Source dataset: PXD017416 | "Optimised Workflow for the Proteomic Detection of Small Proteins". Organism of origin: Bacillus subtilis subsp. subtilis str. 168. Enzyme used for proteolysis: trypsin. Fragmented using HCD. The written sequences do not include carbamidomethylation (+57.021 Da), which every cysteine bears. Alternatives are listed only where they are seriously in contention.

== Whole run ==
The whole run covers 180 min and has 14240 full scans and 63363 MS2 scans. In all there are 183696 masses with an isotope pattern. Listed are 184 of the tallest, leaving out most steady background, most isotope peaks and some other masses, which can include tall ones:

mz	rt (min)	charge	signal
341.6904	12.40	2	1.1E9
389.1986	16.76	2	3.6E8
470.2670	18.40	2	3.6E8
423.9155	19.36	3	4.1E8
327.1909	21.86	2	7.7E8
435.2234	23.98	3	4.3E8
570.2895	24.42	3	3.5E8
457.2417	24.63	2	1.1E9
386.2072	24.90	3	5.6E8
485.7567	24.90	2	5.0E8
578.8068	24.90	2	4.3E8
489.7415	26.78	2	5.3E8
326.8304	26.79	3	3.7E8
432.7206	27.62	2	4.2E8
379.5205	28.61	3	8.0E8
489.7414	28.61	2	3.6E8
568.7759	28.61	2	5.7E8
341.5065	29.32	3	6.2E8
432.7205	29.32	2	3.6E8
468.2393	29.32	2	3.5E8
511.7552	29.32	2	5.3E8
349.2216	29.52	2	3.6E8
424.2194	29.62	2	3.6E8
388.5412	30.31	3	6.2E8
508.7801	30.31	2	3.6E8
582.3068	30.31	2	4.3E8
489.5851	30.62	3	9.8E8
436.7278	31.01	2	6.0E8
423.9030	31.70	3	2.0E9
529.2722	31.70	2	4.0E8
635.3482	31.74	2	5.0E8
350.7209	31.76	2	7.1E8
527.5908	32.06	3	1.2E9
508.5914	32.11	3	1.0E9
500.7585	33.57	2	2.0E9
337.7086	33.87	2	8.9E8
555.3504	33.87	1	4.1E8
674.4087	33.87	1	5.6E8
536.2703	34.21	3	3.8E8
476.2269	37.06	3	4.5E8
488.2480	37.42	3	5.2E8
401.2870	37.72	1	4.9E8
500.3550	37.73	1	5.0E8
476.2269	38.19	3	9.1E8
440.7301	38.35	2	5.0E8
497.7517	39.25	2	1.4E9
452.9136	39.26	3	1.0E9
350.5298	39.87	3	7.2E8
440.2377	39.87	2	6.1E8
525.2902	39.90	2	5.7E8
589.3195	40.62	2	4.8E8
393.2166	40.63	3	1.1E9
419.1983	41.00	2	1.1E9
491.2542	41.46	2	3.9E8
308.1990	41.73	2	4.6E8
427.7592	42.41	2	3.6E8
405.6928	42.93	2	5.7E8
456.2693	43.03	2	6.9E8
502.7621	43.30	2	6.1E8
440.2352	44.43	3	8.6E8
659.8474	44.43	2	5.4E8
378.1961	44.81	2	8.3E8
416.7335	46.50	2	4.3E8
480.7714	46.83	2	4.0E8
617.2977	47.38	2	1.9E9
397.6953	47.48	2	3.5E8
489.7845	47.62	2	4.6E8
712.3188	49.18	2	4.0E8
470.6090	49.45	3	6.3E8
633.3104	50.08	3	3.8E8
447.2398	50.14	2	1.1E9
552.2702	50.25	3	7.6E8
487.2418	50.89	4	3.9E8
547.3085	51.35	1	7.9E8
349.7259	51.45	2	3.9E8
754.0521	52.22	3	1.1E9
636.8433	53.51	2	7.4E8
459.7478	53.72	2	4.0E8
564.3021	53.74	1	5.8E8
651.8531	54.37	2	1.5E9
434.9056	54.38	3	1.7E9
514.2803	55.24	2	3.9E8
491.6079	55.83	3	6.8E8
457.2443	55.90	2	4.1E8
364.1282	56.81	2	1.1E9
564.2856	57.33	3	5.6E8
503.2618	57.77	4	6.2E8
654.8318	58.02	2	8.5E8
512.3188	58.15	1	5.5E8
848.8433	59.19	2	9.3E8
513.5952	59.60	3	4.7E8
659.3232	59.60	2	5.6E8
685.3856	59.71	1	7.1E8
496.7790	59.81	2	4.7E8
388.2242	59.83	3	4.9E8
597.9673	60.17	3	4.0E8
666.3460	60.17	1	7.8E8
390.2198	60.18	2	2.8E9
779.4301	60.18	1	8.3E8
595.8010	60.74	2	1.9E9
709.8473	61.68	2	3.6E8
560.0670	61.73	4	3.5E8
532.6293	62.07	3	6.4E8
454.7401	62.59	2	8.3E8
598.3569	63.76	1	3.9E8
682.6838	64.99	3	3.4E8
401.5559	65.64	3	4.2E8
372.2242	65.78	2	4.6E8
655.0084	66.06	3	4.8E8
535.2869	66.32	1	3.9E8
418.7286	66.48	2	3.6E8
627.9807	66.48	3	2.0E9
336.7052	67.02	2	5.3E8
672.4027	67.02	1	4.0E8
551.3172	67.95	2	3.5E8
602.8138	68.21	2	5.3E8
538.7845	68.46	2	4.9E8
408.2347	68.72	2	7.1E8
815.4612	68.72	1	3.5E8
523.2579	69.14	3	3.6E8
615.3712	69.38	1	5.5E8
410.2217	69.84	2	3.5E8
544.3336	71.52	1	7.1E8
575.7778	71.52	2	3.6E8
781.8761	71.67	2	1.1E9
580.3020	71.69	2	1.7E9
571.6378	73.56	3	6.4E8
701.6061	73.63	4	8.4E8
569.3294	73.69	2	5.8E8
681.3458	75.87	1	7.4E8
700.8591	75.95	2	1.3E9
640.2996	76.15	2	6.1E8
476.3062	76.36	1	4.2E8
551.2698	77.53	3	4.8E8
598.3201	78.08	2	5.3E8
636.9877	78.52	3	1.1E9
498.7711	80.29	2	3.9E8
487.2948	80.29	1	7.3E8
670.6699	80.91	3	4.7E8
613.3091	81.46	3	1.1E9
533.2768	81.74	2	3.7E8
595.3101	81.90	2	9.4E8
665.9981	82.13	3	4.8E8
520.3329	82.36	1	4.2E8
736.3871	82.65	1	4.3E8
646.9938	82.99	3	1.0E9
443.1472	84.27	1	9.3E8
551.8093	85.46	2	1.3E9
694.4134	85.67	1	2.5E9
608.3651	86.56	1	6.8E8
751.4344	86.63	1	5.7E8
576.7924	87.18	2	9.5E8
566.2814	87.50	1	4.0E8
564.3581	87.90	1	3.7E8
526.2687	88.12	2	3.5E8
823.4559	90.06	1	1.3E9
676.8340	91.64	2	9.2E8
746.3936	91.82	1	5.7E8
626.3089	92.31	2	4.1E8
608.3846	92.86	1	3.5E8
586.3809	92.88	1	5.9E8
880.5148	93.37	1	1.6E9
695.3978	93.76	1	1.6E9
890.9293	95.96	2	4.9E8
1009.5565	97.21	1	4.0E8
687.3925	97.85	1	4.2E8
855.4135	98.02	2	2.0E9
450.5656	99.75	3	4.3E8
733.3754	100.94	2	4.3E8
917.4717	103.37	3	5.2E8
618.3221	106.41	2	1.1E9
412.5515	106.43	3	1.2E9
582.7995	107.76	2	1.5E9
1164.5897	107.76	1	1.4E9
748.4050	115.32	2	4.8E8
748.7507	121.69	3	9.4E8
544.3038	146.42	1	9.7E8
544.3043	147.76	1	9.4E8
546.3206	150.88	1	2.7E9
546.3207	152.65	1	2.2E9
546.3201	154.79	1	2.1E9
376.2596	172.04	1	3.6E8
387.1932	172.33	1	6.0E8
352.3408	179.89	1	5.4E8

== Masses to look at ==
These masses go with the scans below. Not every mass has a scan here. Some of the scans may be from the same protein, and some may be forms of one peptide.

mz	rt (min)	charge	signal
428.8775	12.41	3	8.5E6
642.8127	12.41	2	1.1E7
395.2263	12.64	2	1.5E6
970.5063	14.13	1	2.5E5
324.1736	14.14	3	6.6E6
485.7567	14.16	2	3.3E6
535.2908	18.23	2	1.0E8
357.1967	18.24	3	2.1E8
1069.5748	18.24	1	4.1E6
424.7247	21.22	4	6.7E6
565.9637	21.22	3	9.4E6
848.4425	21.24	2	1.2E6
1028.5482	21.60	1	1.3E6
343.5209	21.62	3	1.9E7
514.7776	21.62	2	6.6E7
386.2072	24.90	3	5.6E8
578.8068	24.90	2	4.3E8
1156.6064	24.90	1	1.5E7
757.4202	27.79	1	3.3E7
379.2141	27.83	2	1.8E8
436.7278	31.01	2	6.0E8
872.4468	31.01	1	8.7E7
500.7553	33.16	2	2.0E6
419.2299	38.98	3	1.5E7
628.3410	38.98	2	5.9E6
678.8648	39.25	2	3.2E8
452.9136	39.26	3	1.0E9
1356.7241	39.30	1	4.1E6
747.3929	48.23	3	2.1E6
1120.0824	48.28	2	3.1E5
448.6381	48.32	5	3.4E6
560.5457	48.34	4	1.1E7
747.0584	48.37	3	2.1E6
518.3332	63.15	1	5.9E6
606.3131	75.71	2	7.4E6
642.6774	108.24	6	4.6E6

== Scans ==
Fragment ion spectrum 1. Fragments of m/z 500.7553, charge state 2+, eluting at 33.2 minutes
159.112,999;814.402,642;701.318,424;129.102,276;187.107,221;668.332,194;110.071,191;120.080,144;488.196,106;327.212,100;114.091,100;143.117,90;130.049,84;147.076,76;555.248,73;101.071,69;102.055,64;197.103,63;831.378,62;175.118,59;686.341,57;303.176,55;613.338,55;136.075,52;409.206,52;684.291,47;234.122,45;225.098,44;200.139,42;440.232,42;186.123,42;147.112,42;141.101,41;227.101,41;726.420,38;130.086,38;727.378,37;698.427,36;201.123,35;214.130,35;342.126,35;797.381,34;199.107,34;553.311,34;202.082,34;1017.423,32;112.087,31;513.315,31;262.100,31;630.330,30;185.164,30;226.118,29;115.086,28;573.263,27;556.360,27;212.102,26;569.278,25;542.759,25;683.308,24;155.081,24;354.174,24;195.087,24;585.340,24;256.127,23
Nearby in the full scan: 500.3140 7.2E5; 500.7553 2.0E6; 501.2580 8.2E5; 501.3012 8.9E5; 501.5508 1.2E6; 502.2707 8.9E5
Possible peptides:
  SVIGRPEDQ	0.95
Ions assigned:
159.112	a2
814.402	y7
701.318	y6
187.107	b2
488.196	y4
327.212	int(IGR)
130.049	y1-NH3
147.076	y1
101.071	imm Q
102.055	imm E
684.291	y6-NH3
227.101	int(PE)
214.130	int(GR)
342.126	int(PED)
797.381	y7-NH3
199.107	int(PE-CO)
112.087	imm R-NH3
513.315	b5
262.100	y2
683.308	y6-H2O

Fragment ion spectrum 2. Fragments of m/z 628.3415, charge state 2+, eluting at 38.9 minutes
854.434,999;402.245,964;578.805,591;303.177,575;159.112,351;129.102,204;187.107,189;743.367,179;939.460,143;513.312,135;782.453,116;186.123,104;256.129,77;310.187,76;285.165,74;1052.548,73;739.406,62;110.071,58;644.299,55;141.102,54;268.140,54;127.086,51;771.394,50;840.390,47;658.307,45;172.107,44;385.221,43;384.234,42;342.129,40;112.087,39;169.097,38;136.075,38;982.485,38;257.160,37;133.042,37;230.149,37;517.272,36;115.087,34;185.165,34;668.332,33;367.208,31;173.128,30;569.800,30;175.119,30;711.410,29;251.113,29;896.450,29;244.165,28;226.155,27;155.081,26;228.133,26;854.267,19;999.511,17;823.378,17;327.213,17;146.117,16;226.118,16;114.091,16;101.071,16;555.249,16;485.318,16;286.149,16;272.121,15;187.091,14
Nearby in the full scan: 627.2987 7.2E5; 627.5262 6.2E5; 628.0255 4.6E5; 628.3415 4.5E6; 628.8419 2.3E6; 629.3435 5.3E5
Relative to scan 1, the neutral mass is about 255.17 Da heavier. Recurring here: that scan's b2 and b5. Shifted by that mass: that scan's y1 to 402.245 (y3 here), y2 to 517.272 (y4 here), y4 to 743.367 (y6 here).
Possible peptides:
  SVIGRPEDQRV	0.98
Ions assigned:
854.434	b8
402.245	y3
159.112	a2
187.107	b2
743.367	y6
939.460	y8-NH3
513.312	b5
285.165	int(QR)
1052.548	y9-NH3
739.406	b7
385.221	y3-NH3
384.234	y3-H2O
342.129	int(PED)
112.087	imm R-NH3
169.097	b2-H2O
982.485	b9
257.160	b5(2+)
517.272	y4
569.800	b10(2+)
711.410	a7
327.213	int(IGR)
101.071	imm Q
485.318	a5

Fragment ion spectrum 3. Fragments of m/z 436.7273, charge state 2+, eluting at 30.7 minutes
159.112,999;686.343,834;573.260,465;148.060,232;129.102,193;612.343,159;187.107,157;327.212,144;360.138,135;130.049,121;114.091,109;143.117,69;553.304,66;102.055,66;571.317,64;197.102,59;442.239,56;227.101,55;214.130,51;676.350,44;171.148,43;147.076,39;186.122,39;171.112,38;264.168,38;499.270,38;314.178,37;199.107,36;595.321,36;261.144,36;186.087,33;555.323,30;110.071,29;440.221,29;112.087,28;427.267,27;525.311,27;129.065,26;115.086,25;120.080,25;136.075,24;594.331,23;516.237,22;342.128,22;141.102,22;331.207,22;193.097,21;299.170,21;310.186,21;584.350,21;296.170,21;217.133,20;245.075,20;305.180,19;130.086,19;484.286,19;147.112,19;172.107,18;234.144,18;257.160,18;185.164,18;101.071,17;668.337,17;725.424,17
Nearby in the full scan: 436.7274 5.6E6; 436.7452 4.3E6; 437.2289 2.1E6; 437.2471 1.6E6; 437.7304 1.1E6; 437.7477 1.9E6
Compared with scan 1, the neutral mass is about 128.06 Da lighter. The peaks in common include scan 1's b2. Shifted by that mass: that scan's y4 to 360.138 (y3 here), y6 to 573.260 (y5 here), y7 to 686.343 (y6 here).
Possible peptides:
  SVIGRPED	0.95
Ions assigned:
159.112	a2
686.343	y6
573.260	y5
187.107	b2
327.212	int(IGR)
360.138	y3
143.117	int(IG-CO)
102.055	imm E
227.101	int(PE)
214.130	int(GR)
171.112	int(IG)
199.107	int(PE-CO)
440.221	int(GRPE)
112.087	imm R-NH3
516.237	y4
342.128	y3-H2O
245.075	y2-H2O
257.160	b5(2+)
668.337	y6-H2O

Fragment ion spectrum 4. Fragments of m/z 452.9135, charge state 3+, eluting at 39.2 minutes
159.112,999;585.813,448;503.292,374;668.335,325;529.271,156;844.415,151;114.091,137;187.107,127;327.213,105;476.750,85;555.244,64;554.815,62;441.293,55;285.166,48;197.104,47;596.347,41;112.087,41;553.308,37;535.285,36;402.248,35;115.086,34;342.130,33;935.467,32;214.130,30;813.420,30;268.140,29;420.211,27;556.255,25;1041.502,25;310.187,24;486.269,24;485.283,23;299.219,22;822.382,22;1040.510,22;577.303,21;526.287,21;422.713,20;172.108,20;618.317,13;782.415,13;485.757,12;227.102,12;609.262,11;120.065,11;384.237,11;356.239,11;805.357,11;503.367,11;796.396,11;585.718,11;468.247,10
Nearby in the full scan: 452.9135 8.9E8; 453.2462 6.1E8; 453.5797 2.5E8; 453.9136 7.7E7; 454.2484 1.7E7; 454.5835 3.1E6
Against scan 2, this peptide measures about 101.05 Da heavier. Shared peaks include scan 2's b2. Shifted by that mass: that scan's y3 to 503.292 (y4 here), y4 to 618.317 (y5 here), y6 to 844.415 (y7 here).
Possible peptides:
  SVIGRPEDQRVT	0.99
Ions assigned:
159.112	a2
585.813	y10(2+)
503.292	y4
529.271	y9(2+)
844.415	y7
187.107	b2
327.213	int(IGR)
285.166	int(QR)
112.087	imm R-NH3
342.130	int(PED)
214.130	int(GR)
486.269	y4-NH3
485.283	y4-H2O
1040.510	y9-NH3
577.303	y10-NH3(2+)
422.713	y7(2+)
618.317	y5
227.102	int(PE)
120.065	y1
384.237	int(QRV)

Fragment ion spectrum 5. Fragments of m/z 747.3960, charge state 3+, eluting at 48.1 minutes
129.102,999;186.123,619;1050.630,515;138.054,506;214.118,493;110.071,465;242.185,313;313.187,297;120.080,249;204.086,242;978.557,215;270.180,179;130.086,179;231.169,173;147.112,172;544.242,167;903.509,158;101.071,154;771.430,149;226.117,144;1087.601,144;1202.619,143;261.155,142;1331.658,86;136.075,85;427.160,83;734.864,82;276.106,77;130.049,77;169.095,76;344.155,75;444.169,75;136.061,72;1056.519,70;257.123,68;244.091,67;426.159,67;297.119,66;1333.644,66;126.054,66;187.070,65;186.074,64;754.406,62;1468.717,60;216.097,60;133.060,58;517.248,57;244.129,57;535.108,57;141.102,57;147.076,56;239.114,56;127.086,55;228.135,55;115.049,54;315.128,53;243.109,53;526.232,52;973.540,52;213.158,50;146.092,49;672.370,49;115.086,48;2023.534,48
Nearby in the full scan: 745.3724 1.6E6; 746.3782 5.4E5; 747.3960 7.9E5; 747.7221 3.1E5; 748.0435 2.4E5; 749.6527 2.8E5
Possible peptides:
  KTNQTVVHEDNAAIRGMINK via the M+1 peak	0.90
Ions assigned:
129.102	y1-H2O
110.071	imm H
130.086	y1-NH3
147.112	y1
101.071	imm Q
771.430	b7
1087.601	y10
1202.619	y11
261.155	y2
1331.658	y12
734.864	y13(2+)
754.406	b7-NH3
1468.717	y13
244.129	y2-NH3
973.540	y9
672.370	b6

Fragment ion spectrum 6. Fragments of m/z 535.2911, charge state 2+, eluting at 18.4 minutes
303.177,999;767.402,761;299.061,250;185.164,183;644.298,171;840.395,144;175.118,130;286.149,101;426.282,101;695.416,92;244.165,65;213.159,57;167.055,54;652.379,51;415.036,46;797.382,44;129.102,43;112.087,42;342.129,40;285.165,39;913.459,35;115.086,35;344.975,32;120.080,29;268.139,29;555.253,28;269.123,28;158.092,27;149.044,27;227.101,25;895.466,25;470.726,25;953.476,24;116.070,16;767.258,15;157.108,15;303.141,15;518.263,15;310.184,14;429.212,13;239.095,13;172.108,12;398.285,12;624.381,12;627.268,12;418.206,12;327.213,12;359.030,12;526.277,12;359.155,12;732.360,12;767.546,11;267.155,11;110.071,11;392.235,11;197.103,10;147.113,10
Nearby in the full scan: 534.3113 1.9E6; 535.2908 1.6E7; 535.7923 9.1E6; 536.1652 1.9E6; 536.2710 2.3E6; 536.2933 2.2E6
Possible peptides:
  VIGRPEDQR	0.99
Ions assigned:
303.177	y2
767.402	b7
185.164	a2
644.298	y5
840.395	y7-NH3
175.118	y1
286.149	y2-NH3
426.282	b4
213.159	b2
652.379	b6
112.087	imm R-NH3
342.129	int(PED)
285.165	y2-H2O
158.092	y1-NH3
227.101	int(PE)
895.466	b8
953.476	y8-NH3
157.108	y1-H2O
429.212	y7(2+)
398.285	a4
624.381	a6
627.268	y5-NH3
418.206	y3
327.213	int(IGR)

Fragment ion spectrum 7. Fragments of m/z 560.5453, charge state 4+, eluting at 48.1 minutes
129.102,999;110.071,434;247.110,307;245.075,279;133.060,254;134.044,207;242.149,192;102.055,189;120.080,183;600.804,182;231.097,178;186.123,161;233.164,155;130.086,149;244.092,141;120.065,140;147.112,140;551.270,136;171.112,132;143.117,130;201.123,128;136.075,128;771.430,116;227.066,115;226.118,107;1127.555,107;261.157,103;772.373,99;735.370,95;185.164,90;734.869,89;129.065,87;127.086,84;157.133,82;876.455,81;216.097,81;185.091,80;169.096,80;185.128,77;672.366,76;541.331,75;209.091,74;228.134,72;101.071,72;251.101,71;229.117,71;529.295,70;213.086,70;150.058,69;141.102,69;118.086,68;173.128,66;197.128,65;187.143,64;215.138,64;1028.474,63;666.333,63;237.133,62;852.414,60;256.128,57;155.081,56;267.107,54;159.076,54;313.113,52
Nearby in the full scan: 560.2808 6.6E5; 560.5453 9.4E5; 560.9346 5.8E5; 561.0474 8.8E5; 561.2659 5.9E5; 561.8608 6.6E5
Possible peptides:
  KTNQTVVHEDNAAIRGMINK	0.90
Ions assigned:
129.102	y1-H2O
110.071	imm H
102.055	imm E
130.086	y1-NH3
147.112	y1
771.430	b7
261.157	y2
735.370	y13(2+)+i
734.869	y13(2+)
672.366	b6
101.071	imm Q
666.333	y12(2+)

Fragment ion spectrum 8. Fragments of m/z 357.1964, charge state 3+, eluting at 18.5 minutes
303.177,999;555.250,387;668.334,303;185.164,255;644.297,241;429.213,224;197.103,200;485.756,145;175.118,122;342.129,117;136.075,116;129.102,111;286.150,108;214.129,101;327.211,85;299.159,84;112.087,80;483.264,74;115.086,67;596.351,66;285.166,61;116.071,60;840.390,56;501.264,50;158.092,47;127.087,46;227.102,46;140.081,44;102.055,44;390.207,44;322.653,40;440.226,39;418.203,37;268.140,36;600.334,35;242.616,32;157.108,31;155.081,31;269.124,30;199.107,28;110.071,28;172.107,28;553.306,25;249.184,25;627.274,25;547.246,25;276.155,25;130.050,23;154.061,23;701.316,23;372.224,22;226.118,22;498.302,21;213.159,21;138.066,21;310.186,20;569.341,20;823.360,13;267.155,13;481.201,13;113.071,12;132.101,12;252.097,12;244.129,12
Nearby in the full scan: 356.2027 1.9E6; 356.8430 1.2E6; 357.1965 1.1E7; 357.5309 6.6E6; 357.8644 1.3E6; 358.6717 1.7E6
Same neutral mass as scan 6, in a different charge state and at about the same time. Shared peaks include that scan's b2, y1, y2, y3, y5 and y7(2+).
Possible peptides:
  VIGRPEDQR	0.99
Ions assigned:
303.177	y2
185.164	a2
644.297	y5
429.213	y7(2+)
485.756	y8(2+)
175.118	y1
342.129	int(PED)
286.150	y2-NH3
214.129	int(GR)
327.211	int(IGR)
112.087	imm R-NH3
285.166	y2-H2O
840.390	y7-NH3
158.092	y1-NH3
227.102	int(PE)
102.055	imm E
322.653	y5(2+)
440.226	int(GRPE)
418.203	y3
157.108	y1-H2O
199.107	int(PE-CO)
627.274	y5-NH3
547.246	y4
213.159	b2

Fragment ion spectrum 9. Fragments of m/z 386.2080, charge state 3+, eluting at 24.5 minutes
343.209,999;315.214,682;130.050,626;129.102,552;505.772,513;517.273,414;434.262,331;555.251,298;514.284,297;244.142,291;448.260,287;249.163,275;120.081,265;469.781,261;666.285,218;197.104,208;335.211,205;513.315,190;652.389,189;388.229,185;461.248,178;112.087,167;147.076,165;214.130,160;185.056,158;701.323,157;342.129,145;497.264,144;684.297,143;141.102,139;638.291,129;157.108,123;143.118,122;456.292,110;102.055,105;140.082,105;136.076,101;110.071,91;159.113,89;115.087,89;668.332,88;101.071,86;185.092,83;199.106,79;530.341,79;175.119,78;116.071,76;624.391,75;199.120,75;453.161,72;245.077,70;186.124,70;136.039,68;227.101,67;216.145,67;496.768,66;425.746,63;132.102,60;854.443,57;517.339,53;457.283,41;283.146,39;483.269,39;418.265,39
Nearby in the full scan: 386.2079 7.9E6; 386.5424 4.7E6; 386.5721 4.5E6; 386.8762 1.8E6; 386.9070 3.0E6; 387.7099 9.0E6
Compared with scan 1, the neutral mass is about 156.11 Da heavier. Recurring here: that scan's y1 and y6. Shifted by that mass: scan 1's b2 to 343.209 (b3 here).
Possible peptides:
  RSVIGRPEDQ	0.99
Ions assigned:
343.209	b3
315.214	a3
130.050	y1-NH3
505.772	b9(2+)
244.142	b2
448.260	b8(2+)
335.211	b6(2+)
513.315	b5
652.389	b6-NH3
112.087	imm R-NH3
147.076	y1
214.130	int(GR)
701.323	y6
342.129	int(PED)
497.264	b9-NH3(2+)
684.297	y6-NH3
456.292	b4
102.055	imm E
101.071	imm Q
199.106	int(PE-CO)
245.077	y2-NH3
227.101	int(PE)
216.145	a2
496.768	b9-H2O(2+)

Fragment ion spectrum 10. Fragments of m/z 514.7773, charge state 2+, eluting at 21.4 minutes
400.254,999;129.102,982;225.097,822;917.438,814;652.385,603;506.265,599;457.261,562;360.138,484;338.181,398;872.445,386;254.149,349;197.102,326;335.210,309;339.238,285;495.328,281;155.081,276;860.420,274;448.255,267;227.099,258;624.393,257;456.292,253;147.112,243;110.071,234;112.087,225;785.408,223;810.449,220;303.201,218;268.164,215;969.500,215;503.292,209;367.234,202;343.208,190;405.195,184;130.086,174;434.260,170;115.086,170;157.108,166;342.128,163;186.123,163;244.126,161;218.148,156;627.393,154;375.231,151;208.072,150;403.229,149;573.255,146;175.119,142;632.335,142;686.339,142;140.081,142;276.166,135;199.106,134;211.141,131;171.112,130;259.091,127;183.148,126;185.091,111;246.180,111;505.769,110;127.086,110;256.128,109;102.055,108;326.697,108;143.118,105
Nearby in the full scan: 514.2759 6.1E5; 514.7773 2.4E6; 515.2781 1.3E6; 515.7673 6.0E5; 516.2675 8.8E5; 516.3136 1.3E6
Compared with scan 9, the neutral mass is about 128.06 Da lighter. Shared peaks include scan 9's b3, b4, b6(2+) and b8(2+). Moved by the same mass: that scan's y6 to 573.255 (y5 here).
Possible peptides:
  RSVIGRPED	0.99
Ions assigned:
652.385	b6-NH3
506.265	prec-NH3(2+)
360.138	y3
872.445	y8
335.210	b6(2+)
448.255	b8(2+)
456.292	b4
112.087	imm R-NH3
785.408	y7
343.208	b3
342.128	y3-H2O
573.255	y5
686.339	y6
505.769	prec-H2O(2+)
102.055	imm E
326.697	b6-NH3(2+)

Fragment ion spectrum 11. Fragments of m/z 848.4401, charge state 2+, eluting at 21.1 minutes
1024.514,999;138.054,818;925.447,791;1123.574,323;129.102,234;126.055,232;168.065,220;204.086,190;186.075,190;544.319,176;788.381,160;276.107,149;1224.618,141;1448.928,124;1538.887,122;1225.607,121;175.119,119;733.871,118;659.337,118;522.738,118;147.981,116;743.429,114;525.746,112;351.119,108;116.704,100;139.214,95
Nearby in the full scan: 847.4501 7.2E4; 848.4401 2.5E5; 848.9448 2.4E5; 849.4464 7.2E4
Possible peptides:
  KTNQTVVHEDNAAIR	0.99
Ions assigned:
1024.514	y9
925.447	y8
1123.574	y10
544.319	y5
788.381	y7
1224.618	y11
175.119	y1
733.871	y13(2+)
659.337	y6

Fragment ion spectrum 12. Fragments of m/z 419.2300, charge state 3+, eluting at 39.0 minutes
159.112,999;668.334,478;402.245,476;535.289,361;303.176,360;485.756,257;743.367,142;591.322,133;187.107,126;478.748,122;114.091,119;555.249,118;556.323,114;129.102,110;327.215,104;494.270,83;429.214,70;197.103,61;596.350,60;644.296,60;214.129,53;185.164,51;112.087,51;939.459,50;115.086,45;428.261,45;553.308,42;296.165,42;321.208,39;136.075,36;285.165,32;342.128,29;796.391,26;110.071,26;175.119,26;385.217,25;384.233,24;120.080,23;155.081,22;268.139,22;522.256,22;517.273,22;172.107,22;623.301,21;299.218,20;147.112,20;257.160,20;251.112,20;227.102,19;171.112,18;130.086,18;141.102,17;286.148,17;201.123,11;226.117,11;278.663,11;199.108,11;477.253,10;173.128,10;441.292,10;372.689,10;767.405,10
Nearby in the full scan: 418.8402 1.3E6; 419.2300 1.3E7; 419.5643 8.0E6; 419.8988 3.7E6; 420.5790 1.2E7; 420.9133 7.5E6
Same neutral mass as scan 2, in a different charge state and at about the same time. The peaks in common include scan 2's b2, b5(2+), y3, y4 and y6.
Possible peptides:
  SVIGRPEDQRV	0.99
Ions assigned:
159.112	a2
402.245	y3
535.289	y9(2+)
743.367	y6
187.107	b2
478.748	y8(2+)
327.215	int(IGR)
214.129	int(GR)
112.087	imm R-NH3
939.459	y8-NH3
285.165	int(QR)
342.128	int(PED)
385.217	y3-NH3
384.233	y3-H2O
517.273	y4
257.160	b5(2+)
227.102	int(PE)
171.112	int(IG)
199.108	int(PE-CO)

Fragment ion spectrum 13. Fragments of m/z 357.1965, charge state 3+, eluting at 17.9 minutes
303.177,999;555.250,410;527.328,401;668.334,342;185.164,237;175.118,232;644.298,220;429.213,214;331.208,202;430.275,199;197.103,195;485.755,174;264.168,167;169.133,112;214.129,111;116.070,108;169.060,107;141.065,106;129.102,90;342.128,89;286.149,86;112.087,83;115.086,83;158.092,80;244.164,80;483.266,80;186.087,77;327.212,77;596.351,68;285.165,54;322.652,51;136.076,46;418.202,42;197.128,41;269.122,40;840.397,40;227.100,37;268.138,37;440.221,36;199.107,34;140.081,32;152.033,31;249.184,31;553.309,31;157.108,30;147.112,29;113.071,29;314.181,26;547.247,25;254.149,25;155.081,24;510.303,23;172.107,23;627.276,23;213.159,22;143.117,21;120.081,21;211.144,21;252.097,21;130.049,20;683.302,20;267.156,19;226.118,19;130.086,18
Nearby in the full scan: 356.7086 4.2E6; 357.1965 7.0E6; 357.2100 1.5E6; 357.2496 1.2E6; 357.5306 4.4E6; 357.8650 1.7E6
Same neutral mass as scan 6, in a different charge state and at about the same time. Recurring here: that scan's b2, y1, y2, y3, y5 and y7(2+).
Possible peptides:
  VIGRPEDQR	0.99
Ions assigned:
303.177	y2
185.164	a2
175.118	y1
644.298	y5
429.213	y7(2+)
485.755	y8(2+)
342.128	int(PED)
286.149	y2-NH3
112.087	imm R-NH3
158.092	y1-NH3
327.212	int(IGR)
285.165	y2-H2O
322.652	y5(2+)
418.202	y3
840.397	y7-NH3
440.221	int(GRPE)
157.108	y1-H2O
547.247	y4
627.276	y5-NH3
213.159	b2

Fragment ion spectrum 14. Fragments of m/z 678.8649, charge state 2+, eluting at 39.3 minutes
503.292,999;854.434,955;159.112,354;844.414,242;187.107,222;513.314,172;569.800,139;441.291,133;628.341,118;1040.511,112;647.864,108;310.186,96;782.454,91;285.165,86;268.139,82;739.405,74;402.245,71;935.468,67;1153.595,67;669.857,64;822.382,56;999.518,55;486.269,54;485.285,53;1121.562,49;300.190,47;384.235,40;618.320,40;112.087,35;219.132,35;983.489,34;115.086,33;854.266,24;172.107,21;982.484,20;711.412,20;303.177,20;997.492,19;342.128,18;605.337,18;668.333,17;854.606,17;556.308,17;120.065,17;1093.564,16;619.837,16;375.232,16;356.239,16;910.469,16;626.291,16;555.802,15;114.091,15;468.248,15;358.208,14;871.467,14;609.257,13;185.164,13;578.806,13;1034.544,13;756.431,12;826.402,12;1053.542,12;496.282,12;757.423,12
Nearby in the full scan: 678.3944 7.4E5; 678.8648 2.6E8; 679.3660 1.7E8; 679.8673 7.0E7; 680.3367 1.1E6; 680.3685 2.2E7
The same neutral mass as scan 4, in a different charge state and at about the same time. Shared peaks include scan 4's b2, y1, y4, y5 and y7.
Possible peptides:
  SVIGRPEDQRVT	0.99
Ions assigned:
503.292	y4
854.434	b8
159.112	a2
844.414	y7
187.107	b2
513.314	b5
569.800	b10(2+)
1040.511	y9-NH3
285.165	int(QR)
739.405	b7
1153.595	y10-NH3
669.857	prec-H2O(2+)
486.269	y4-NH3
485.285	y4-H2O
1121.562	b10-NH3
300.190	b3
384.235	int(QRV)
618.320	y5
112.087	imm R-NH3
219.132	y2
983.489	y8-NH3
982.484	b9
711.412	a7
342.128	int(PED)
120.065	y1
375.232	y3
626.291	int(PEDQR)
358.208	y3-NH3
826.402	y7-H2O
496.282	b5-NH3

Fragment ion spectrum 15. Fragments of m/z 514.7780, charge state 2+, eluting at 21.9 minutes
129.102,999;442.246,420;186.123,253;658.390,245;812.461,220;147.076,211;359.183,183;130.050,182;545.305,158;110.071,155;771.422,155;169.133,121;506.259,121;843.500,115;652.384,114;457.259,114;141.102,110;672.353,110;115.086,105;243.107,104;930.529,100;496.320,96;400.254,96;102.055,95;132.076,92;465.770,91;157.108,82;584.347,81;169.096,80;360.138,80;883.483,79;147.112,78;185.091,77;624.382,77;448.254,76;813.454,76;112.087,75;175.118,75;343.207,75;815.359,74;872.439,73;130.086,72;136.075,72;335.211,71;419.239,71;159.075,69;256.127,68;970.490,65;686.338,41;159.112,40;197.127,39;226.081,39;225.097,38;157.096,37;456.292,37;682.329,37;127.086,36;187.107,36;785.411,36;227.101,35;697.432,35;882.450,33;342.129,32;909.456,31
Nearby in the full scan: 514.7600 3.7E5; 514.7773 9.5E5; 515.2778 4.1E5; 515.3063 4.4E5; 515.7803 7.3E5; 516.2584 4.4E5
Same precursor as scan 10. The peaks in common include scan 10's b3, b4, b6(2+), b8(2+), y3, y6, y7 and y8.
Possible peptides:
  RSVIGRPED	0.90
Ions assigned:
506.259	prec-NH3(2+)
652.384	b6-NH3
102.055	imm E
360.138	y3
448.254	b8(2+)
112.087	imm R-NH3
343.207	b3
872.439	y8
335.211	b6(2+)
686.338	y6
456.292	b4
785.411	y7
342.129	y3-H2O

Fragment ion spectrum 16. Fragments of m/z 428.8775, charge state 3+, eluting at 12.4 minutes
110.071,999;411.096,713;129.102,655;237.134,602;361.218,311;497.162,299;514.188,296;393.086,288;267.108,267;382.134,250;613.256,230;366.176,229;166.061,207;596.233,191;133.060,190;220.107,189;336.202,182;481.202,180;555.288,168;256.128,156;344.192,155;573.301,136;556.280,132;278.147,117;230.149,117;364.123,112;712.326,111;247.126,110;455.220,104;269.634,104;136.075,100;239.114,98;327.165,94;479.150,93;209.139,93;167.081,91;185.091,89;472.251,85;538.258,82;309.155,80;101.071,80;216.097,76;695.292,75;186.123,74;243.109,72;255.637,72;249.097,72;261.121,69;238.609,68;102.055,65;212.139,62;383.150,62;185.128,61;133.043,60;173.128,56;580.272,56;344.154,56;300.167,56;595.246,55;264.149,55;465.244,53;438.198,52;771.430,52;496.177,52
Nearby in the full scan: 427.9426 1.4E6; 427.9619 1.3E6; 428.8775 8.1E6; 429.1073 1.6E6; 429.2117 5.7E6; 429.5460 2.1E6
Relative to scan 11, the neutral mass is about 411.25 Da lighter. Shifted by that mass: scan 11's y5 to 133.060 (y1 here), y8 to 514.188 (y4 here), y9 to 613.256 (y5 here), y10 to 712.326 (y6 here).
Possible peptides:
  KTNQTVVHEDN	0.99
Ions assigned:
110.071	imm H
497.162	y4-NH3
514.188	y4
382.134	int(HED)
613.256	y5
366.176	int(VHE)
596.233	y5-NH3
133.060	y1
336.202	int(VVH)
481.202	int(VHED)
555.288	b5-H2O
344.192	b3
573.301	b5
278.147	b5-H2O(2+)
230.149	b2
364.123	int(HED-H2O)
712.326	y6
455.220	b4-NH3
327.165	b3-NH3
472.251	b4
101.071	imm Q
695.292	y6-NH3
102.055	imm E
212.139	b2-H2O
344.154	int(TNQ)
595.246	y5-H2O
465.244	int(VVHE)
771.430	b7
496.177	y4-H2O

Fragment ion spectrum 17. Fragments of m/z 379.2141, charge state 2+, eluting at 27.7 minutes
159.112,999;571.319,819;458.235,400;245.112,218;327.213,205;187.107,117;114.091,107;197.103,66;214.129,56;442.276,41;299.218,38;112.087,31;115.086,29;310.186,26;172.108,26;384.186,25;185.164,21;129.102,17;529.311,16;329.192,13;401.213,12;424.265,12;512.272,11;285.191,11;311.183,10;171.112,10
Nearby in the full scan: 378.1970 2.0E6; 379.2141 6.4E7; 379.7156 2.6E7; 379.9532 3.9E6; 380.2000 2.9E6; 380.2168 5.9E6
Compared with scan 3, this peptide measures about 115.03 Da lighter. The peaks in common include that scan's b2. Shifted by that mass: that scan's y3 to 245.112 (y2 here), y4 to 401.213 (y3 here), y5 to 458.235 (y4 here), y6 to 571.319 (y5 here).
Possible peptides:
  SVIGRPE	0.95
Ions assigned:
159.112	a2
571.319	y5
458.235	y4
245.112	y2
327.213	int(IGR)
187.107	b2
214.129	int(GR)
112.087	imm R-NH3
384.186	y3-NH3
401.213	y3
424.265	int(IGRP)
311.183	int(GRP)
171.112	int(IG)

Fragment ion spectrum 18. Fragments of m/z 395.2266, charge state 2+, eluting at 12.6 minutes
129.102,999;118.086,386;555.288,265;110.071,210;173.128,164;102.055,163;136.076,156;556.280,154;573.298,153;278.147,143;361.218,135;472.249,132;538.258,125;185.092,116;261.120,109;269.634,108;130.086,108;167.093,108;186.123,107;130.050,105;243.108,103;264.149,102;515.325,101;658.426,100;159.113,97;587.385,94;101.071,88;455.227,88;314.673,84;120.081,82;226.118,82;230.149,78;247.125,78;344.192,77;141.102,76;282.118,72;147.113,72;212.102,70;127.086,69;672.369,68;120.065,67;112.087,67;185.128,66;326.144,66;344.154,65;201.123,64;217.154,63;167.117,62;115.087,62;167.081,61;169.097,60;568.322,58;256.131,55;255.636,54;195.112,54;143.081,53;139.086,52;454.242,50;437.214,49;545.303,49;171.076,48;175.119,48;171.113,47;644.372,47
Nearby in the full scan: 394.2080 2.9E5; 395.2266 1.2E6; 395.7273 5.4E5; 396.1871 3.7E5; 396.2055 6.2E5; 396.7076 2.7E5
Against scan 16, the neutral mass is about 495.17 Da lighter. Shared peaks include that scan's b2, b3, b4 and b5. Shifted by that mass: scan 16's y5 to 118.086 (y1 here), y6 to 217.154 (y2 here).
Possible peptides:
  KTNQTVV	0.95
Ions assigned:
118.086	y1
555.288	b5-H2O
573.298	b5
278.147	b5-H2O(2+)
472.249	b4
101.071	imm Q
455.227	b4-NH3
230.149	b2
344.192	b3
672.369	b6
326.144	int(TNQ-H2O)
344.154	int(TNQ)
217.154	y2
454.242	b4-H2O
545.303	a5
644.372	a6

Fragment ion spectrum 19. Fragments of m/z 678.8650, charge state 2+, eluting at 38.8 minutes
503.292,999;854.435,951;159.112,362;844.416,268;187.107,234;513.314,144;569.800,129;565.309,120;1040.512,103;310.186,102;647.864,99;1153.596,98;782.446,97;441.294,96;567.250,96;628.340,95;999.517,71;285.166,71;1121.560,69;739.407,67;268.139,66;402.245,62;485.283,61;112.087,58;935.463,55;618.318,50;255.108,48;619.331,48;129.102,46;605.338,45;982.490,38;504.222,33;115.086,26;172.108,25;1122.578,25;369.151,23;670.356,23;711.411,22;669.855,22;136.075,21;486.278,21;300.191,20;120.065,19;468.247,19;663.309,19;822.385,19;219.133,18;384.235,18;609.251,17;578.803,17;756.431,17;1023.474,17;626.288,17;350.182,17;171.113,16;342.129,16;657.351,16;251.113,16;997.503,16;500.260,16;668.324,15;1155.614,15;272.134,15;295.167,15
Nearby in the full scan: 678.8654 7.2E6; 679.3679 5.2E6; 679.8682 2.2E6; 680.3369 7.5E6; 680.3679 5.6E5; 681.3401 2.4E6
Same precursor as scan 14. The peaks in common include that scan's b8, b9, b10(2+), y1, y2, y4, y5 and y7.
Possible peptides:
  SVIGRPEDQRVT	0.99
Ions assigned:
503.292	y4
854.435	b8
159.112	a2
844.416	y7
187.107	b2
513.314	b5
569.800	b10(2+)
1040.512	y9-NH3
1153.596	y10-NH3
285.166	int(QR)
1121.560	b10-NH3
739.407	b7
485.283	y4-H2O
112.087	imm R-NH3
618.318	y5
619.331	b11(2+)
982.490	b9
670.356	prec-NH3(2+)
711.411	a7
669.855	prec-H2O(2+)
300.191	b3
120.065	y1
219.133	y2
384.235	int(QRV)
626.288	int(PEDQR)
171.113	int(IG)
342.129	int(PED)

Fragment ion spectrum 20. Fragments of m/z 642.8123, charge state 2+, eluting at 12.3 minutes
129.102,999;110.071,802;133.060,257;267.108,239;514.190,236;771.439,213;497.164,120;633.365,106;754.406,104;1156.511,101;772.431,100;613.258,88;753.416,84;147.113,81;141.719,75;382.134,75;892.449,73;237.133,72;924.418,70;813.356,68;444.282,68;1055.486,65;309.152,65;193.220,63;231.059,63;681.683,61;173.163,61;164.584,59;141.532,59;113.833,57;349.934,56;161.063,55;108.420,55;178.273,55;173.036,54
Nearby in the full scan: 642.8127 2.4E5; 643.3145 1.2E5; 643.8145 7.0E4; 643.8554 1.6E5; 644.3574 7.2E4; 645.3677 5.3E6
The same neutral mass as scan 16, at another charge and at about the same time. Shared peaks include scan 16's b7, y1, y4 and y5.
Possible peptides:
  KTNQTVVHEDN	0.99
Ions assigned:
110.071	imm H
133.060	y1
267.108	int(HE)
514.190	y4
771.439	b7
497.164	y4-NH3
754.406	b7-NH3
1156.511	y10
613.258	y5
753.416	b7-H2O
382.134	int(HED)
237.133	int(VH)
924.418	y8-NH3
1055.486	y9
231.059	y2-NH3

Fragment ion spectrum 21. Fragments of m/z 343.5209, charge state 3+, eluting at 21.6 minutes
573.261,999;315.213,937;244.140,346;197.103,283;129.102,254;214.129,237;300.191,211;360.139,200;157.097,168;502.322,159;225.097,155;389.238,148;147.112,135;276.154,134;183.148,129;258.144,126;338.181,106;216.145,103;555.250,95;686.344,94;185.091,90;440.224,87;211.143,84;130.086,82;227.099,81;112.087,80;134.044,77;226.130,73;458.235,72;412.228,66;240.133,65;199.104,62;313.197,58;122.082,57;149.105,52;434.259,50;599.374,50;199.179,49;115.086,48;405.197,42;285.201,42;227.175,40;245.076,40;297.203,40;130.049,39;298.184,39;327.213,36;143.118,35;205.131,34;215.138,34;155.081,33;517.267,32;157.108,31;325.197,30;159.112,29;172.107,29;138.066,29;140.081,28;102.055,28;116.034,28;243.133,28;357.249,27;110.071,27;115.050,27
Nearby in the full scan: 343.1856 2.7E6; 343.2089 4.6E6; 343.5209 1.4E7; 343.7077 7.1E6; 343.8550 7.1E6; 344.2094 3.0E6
Same neutral mass as scan 10, in a different charge state and at about the same time. Shared peaks include scan 10's y3, y5 and y6.
Possible peptides:
  RSVIGRPED	0.98
Ions assigned:
573.261	y5
315.213	a3
244.140	b2
214.129	int(GR)
300.191	int(SVI)
360.139	y3
216.145	a2
555.250	y5-H2O
686.344	y6
440.224	int(GRPE)
112.087	imm R-NH3
134.044	y1
226.130	b2-H2O
245.076	y2-H2O
327.213	int(IGR)
325.197	b3-H2O
172.107	b3(2+)
102.055	imm E
116.034	y1-H2O

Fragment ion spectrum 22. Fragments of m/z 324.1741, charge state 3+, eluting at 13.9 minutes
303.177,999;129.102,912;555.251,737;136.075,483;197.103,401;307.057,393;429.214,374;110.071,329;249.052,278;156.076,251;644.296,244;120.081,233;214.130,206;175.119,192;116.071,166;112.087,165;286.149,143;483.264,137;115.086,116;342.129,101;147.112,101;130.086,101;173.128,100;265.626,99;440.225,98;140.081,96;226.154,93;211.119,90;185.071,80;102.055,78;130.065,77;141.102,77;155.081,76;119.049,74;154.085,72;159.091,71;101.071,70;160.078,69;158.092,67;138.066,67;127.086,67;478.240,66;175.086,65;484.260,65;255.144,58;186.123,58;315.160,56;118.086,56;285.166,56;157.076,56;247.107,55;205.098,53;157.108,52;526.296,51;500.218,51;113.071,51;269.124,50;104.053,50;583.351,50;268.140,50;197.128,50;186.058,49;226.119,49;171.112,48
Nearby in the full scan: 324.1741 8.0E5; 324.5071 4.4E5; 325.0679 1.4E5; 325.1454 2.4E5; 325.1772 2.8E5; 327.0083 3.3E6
Relative to scan 8, the neutral mass is about 99.07 Da lighter. Shared peaks include that scan's y1, y2, y5 and y7(2+).
Possible peptides:
  IGRPEDQR	0.99
Ions assigned:
303.177	y2
429.214	y7(2+)
644.296	y5
175.119	y1
112.087	imm R-NH3
286.149	y2-NH3
342.129	int(PED)
440.225	int(GRPE)
102.055	imm E
101.071	imm Q
158.092	y1-NH3
285.166	y2-H2O
157.108	y1-H2O
171.112	b2

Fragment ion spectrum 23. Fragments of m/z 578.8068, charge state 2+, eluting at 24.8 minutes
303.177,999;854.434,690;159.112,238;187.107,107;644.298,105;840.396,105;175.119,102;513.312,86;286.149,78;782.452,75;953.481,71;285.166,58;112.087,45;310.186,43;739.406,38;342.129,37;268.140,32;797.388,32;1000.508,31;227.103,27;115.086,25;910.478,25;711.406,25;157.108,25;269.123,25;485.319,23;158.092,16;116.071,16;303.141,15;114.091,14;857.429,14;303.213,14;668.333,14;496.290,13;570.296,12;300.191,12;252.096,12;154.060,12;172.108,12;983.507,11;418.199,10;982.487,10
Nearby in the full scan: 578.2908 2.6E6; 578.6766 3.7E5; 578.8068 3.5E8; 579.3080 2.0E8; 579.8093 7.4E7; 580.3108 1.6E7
Against scan 13, this peptide measures about 87.03 Da heavier. The peaks in common include scan 13's y1, y2, y3 and y5. Shifted by that mass: scan 13's b2 to 300.191 (b3 here).
Possible peptides:
  SVIGRPEDQR	0.99
Ions assigned:
303.177	y2
854.434	b8
159.112	a2
187.107	b2
644.298	y5
840.396	y7-NH3
175.119	y1
513.312	b5
286.149	y2-NH3
953.481	y8-NH3
285.166	y2-H2O
112.087	imm R-NH3
739.406	b7
342.129	int(PED)
227.103	int(PE)
157.108	y1-H2O
485.319	a5
158.092	y1-NH3
496.290	b5-NH3
570.296	prec-NH3(2+)
300.191	b3
418.199	y3
982.487	b9

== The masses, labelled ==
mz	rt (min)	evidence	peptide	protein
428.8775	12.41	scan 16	KTNQTVVHEDN	rpmD
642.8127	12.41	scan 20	KTNQTVVHEDN	rpmD
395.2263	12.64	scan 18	KTNQTVV	rpmD
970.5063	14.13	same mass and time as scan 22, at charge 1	IGRPEDQR	rpmD
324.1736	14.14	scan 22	IGRPEDQR	rpmD
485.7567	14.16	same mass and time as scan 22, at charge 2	IGRPEDQR	rpmD
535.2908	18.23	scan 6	VIGRPEDQR	rpmD
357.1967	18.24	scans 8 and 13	VIGRPEDQR	rpmD
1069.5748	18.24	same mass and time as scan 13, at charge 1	VIGRPEDQR	rpmD
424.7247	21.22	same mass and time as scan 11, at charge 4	KTNQTVVHEDNAAIR	rpmD
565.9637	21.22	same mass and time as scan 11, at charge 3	KTNQTVVHEDNAAIR	rpmD
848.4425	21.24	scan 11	KTNQTVVHEDNAAIR	rpmD
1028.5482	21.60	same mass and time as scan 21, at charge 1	RSVIGRPED	rpmD
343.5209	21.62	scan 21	RSVIGRPED	rpmD
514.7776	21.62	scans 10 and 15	RSVIGRPED	rpmD
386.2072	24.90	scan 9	RSVIGRPEDQ	rpmD
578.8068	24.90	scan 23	SVIGRPEDQR	rpmD
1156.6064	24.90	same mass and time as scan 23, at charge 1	SVIGRPEDQR	rpmD
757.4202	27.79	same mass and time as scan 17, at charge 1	SVIGRPE	rpmD
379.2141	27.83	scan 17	SVIGRPE	rpmD
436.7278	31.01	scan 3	SVIGRPED	rpmD
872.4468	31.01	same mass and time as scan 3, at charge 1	SVIGRPED	rpmD
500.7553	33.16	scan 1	SVIGRPEDQ	rpmD
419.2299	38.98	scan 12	SVIGRPEDQRV	rpmD
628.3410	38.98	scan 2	SVIGRPEDQRV	rpmD
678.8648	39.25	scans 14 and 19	SVIGRPEDQRVT	rpmD
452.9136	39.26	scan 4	SVIGRPEDQRVT	rpmD
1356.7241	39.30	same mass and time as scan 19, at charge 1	SVIGRPEDQRVT	rpmD
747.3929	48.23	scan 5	KTNQTVVHEDNAAIRGMINK via the M+1 peak	rpmD
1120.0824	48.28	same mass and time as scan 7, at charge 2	KTNQTVVHEDNAAIRGMINK	rpmD
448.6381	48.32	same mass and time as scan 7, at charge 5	KTNQTVVHEDNAAIRGMINK	rpmD
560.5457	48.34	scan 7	KTNQTVVHEDNAAIRGMINK	rpmD
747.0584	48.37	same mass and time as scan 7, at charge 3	KTNQTVVHEDNAAIRGMINK	rpmD
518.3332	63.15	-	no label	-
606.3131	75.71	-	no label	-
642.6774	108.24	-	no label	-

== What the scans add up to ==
- Scans 1, 2, 3, 4, 5, 6, 7, 8, 9, 10, 11, 12, 13, 14, 15, 16, 17, 18, 19, 20, 21, 22 and 23: 14 peptides of Large ribosomal subunit protein uL30 (rpmD, P19947). These scans cover residues 10-22 and 30-49 of its 59 residues.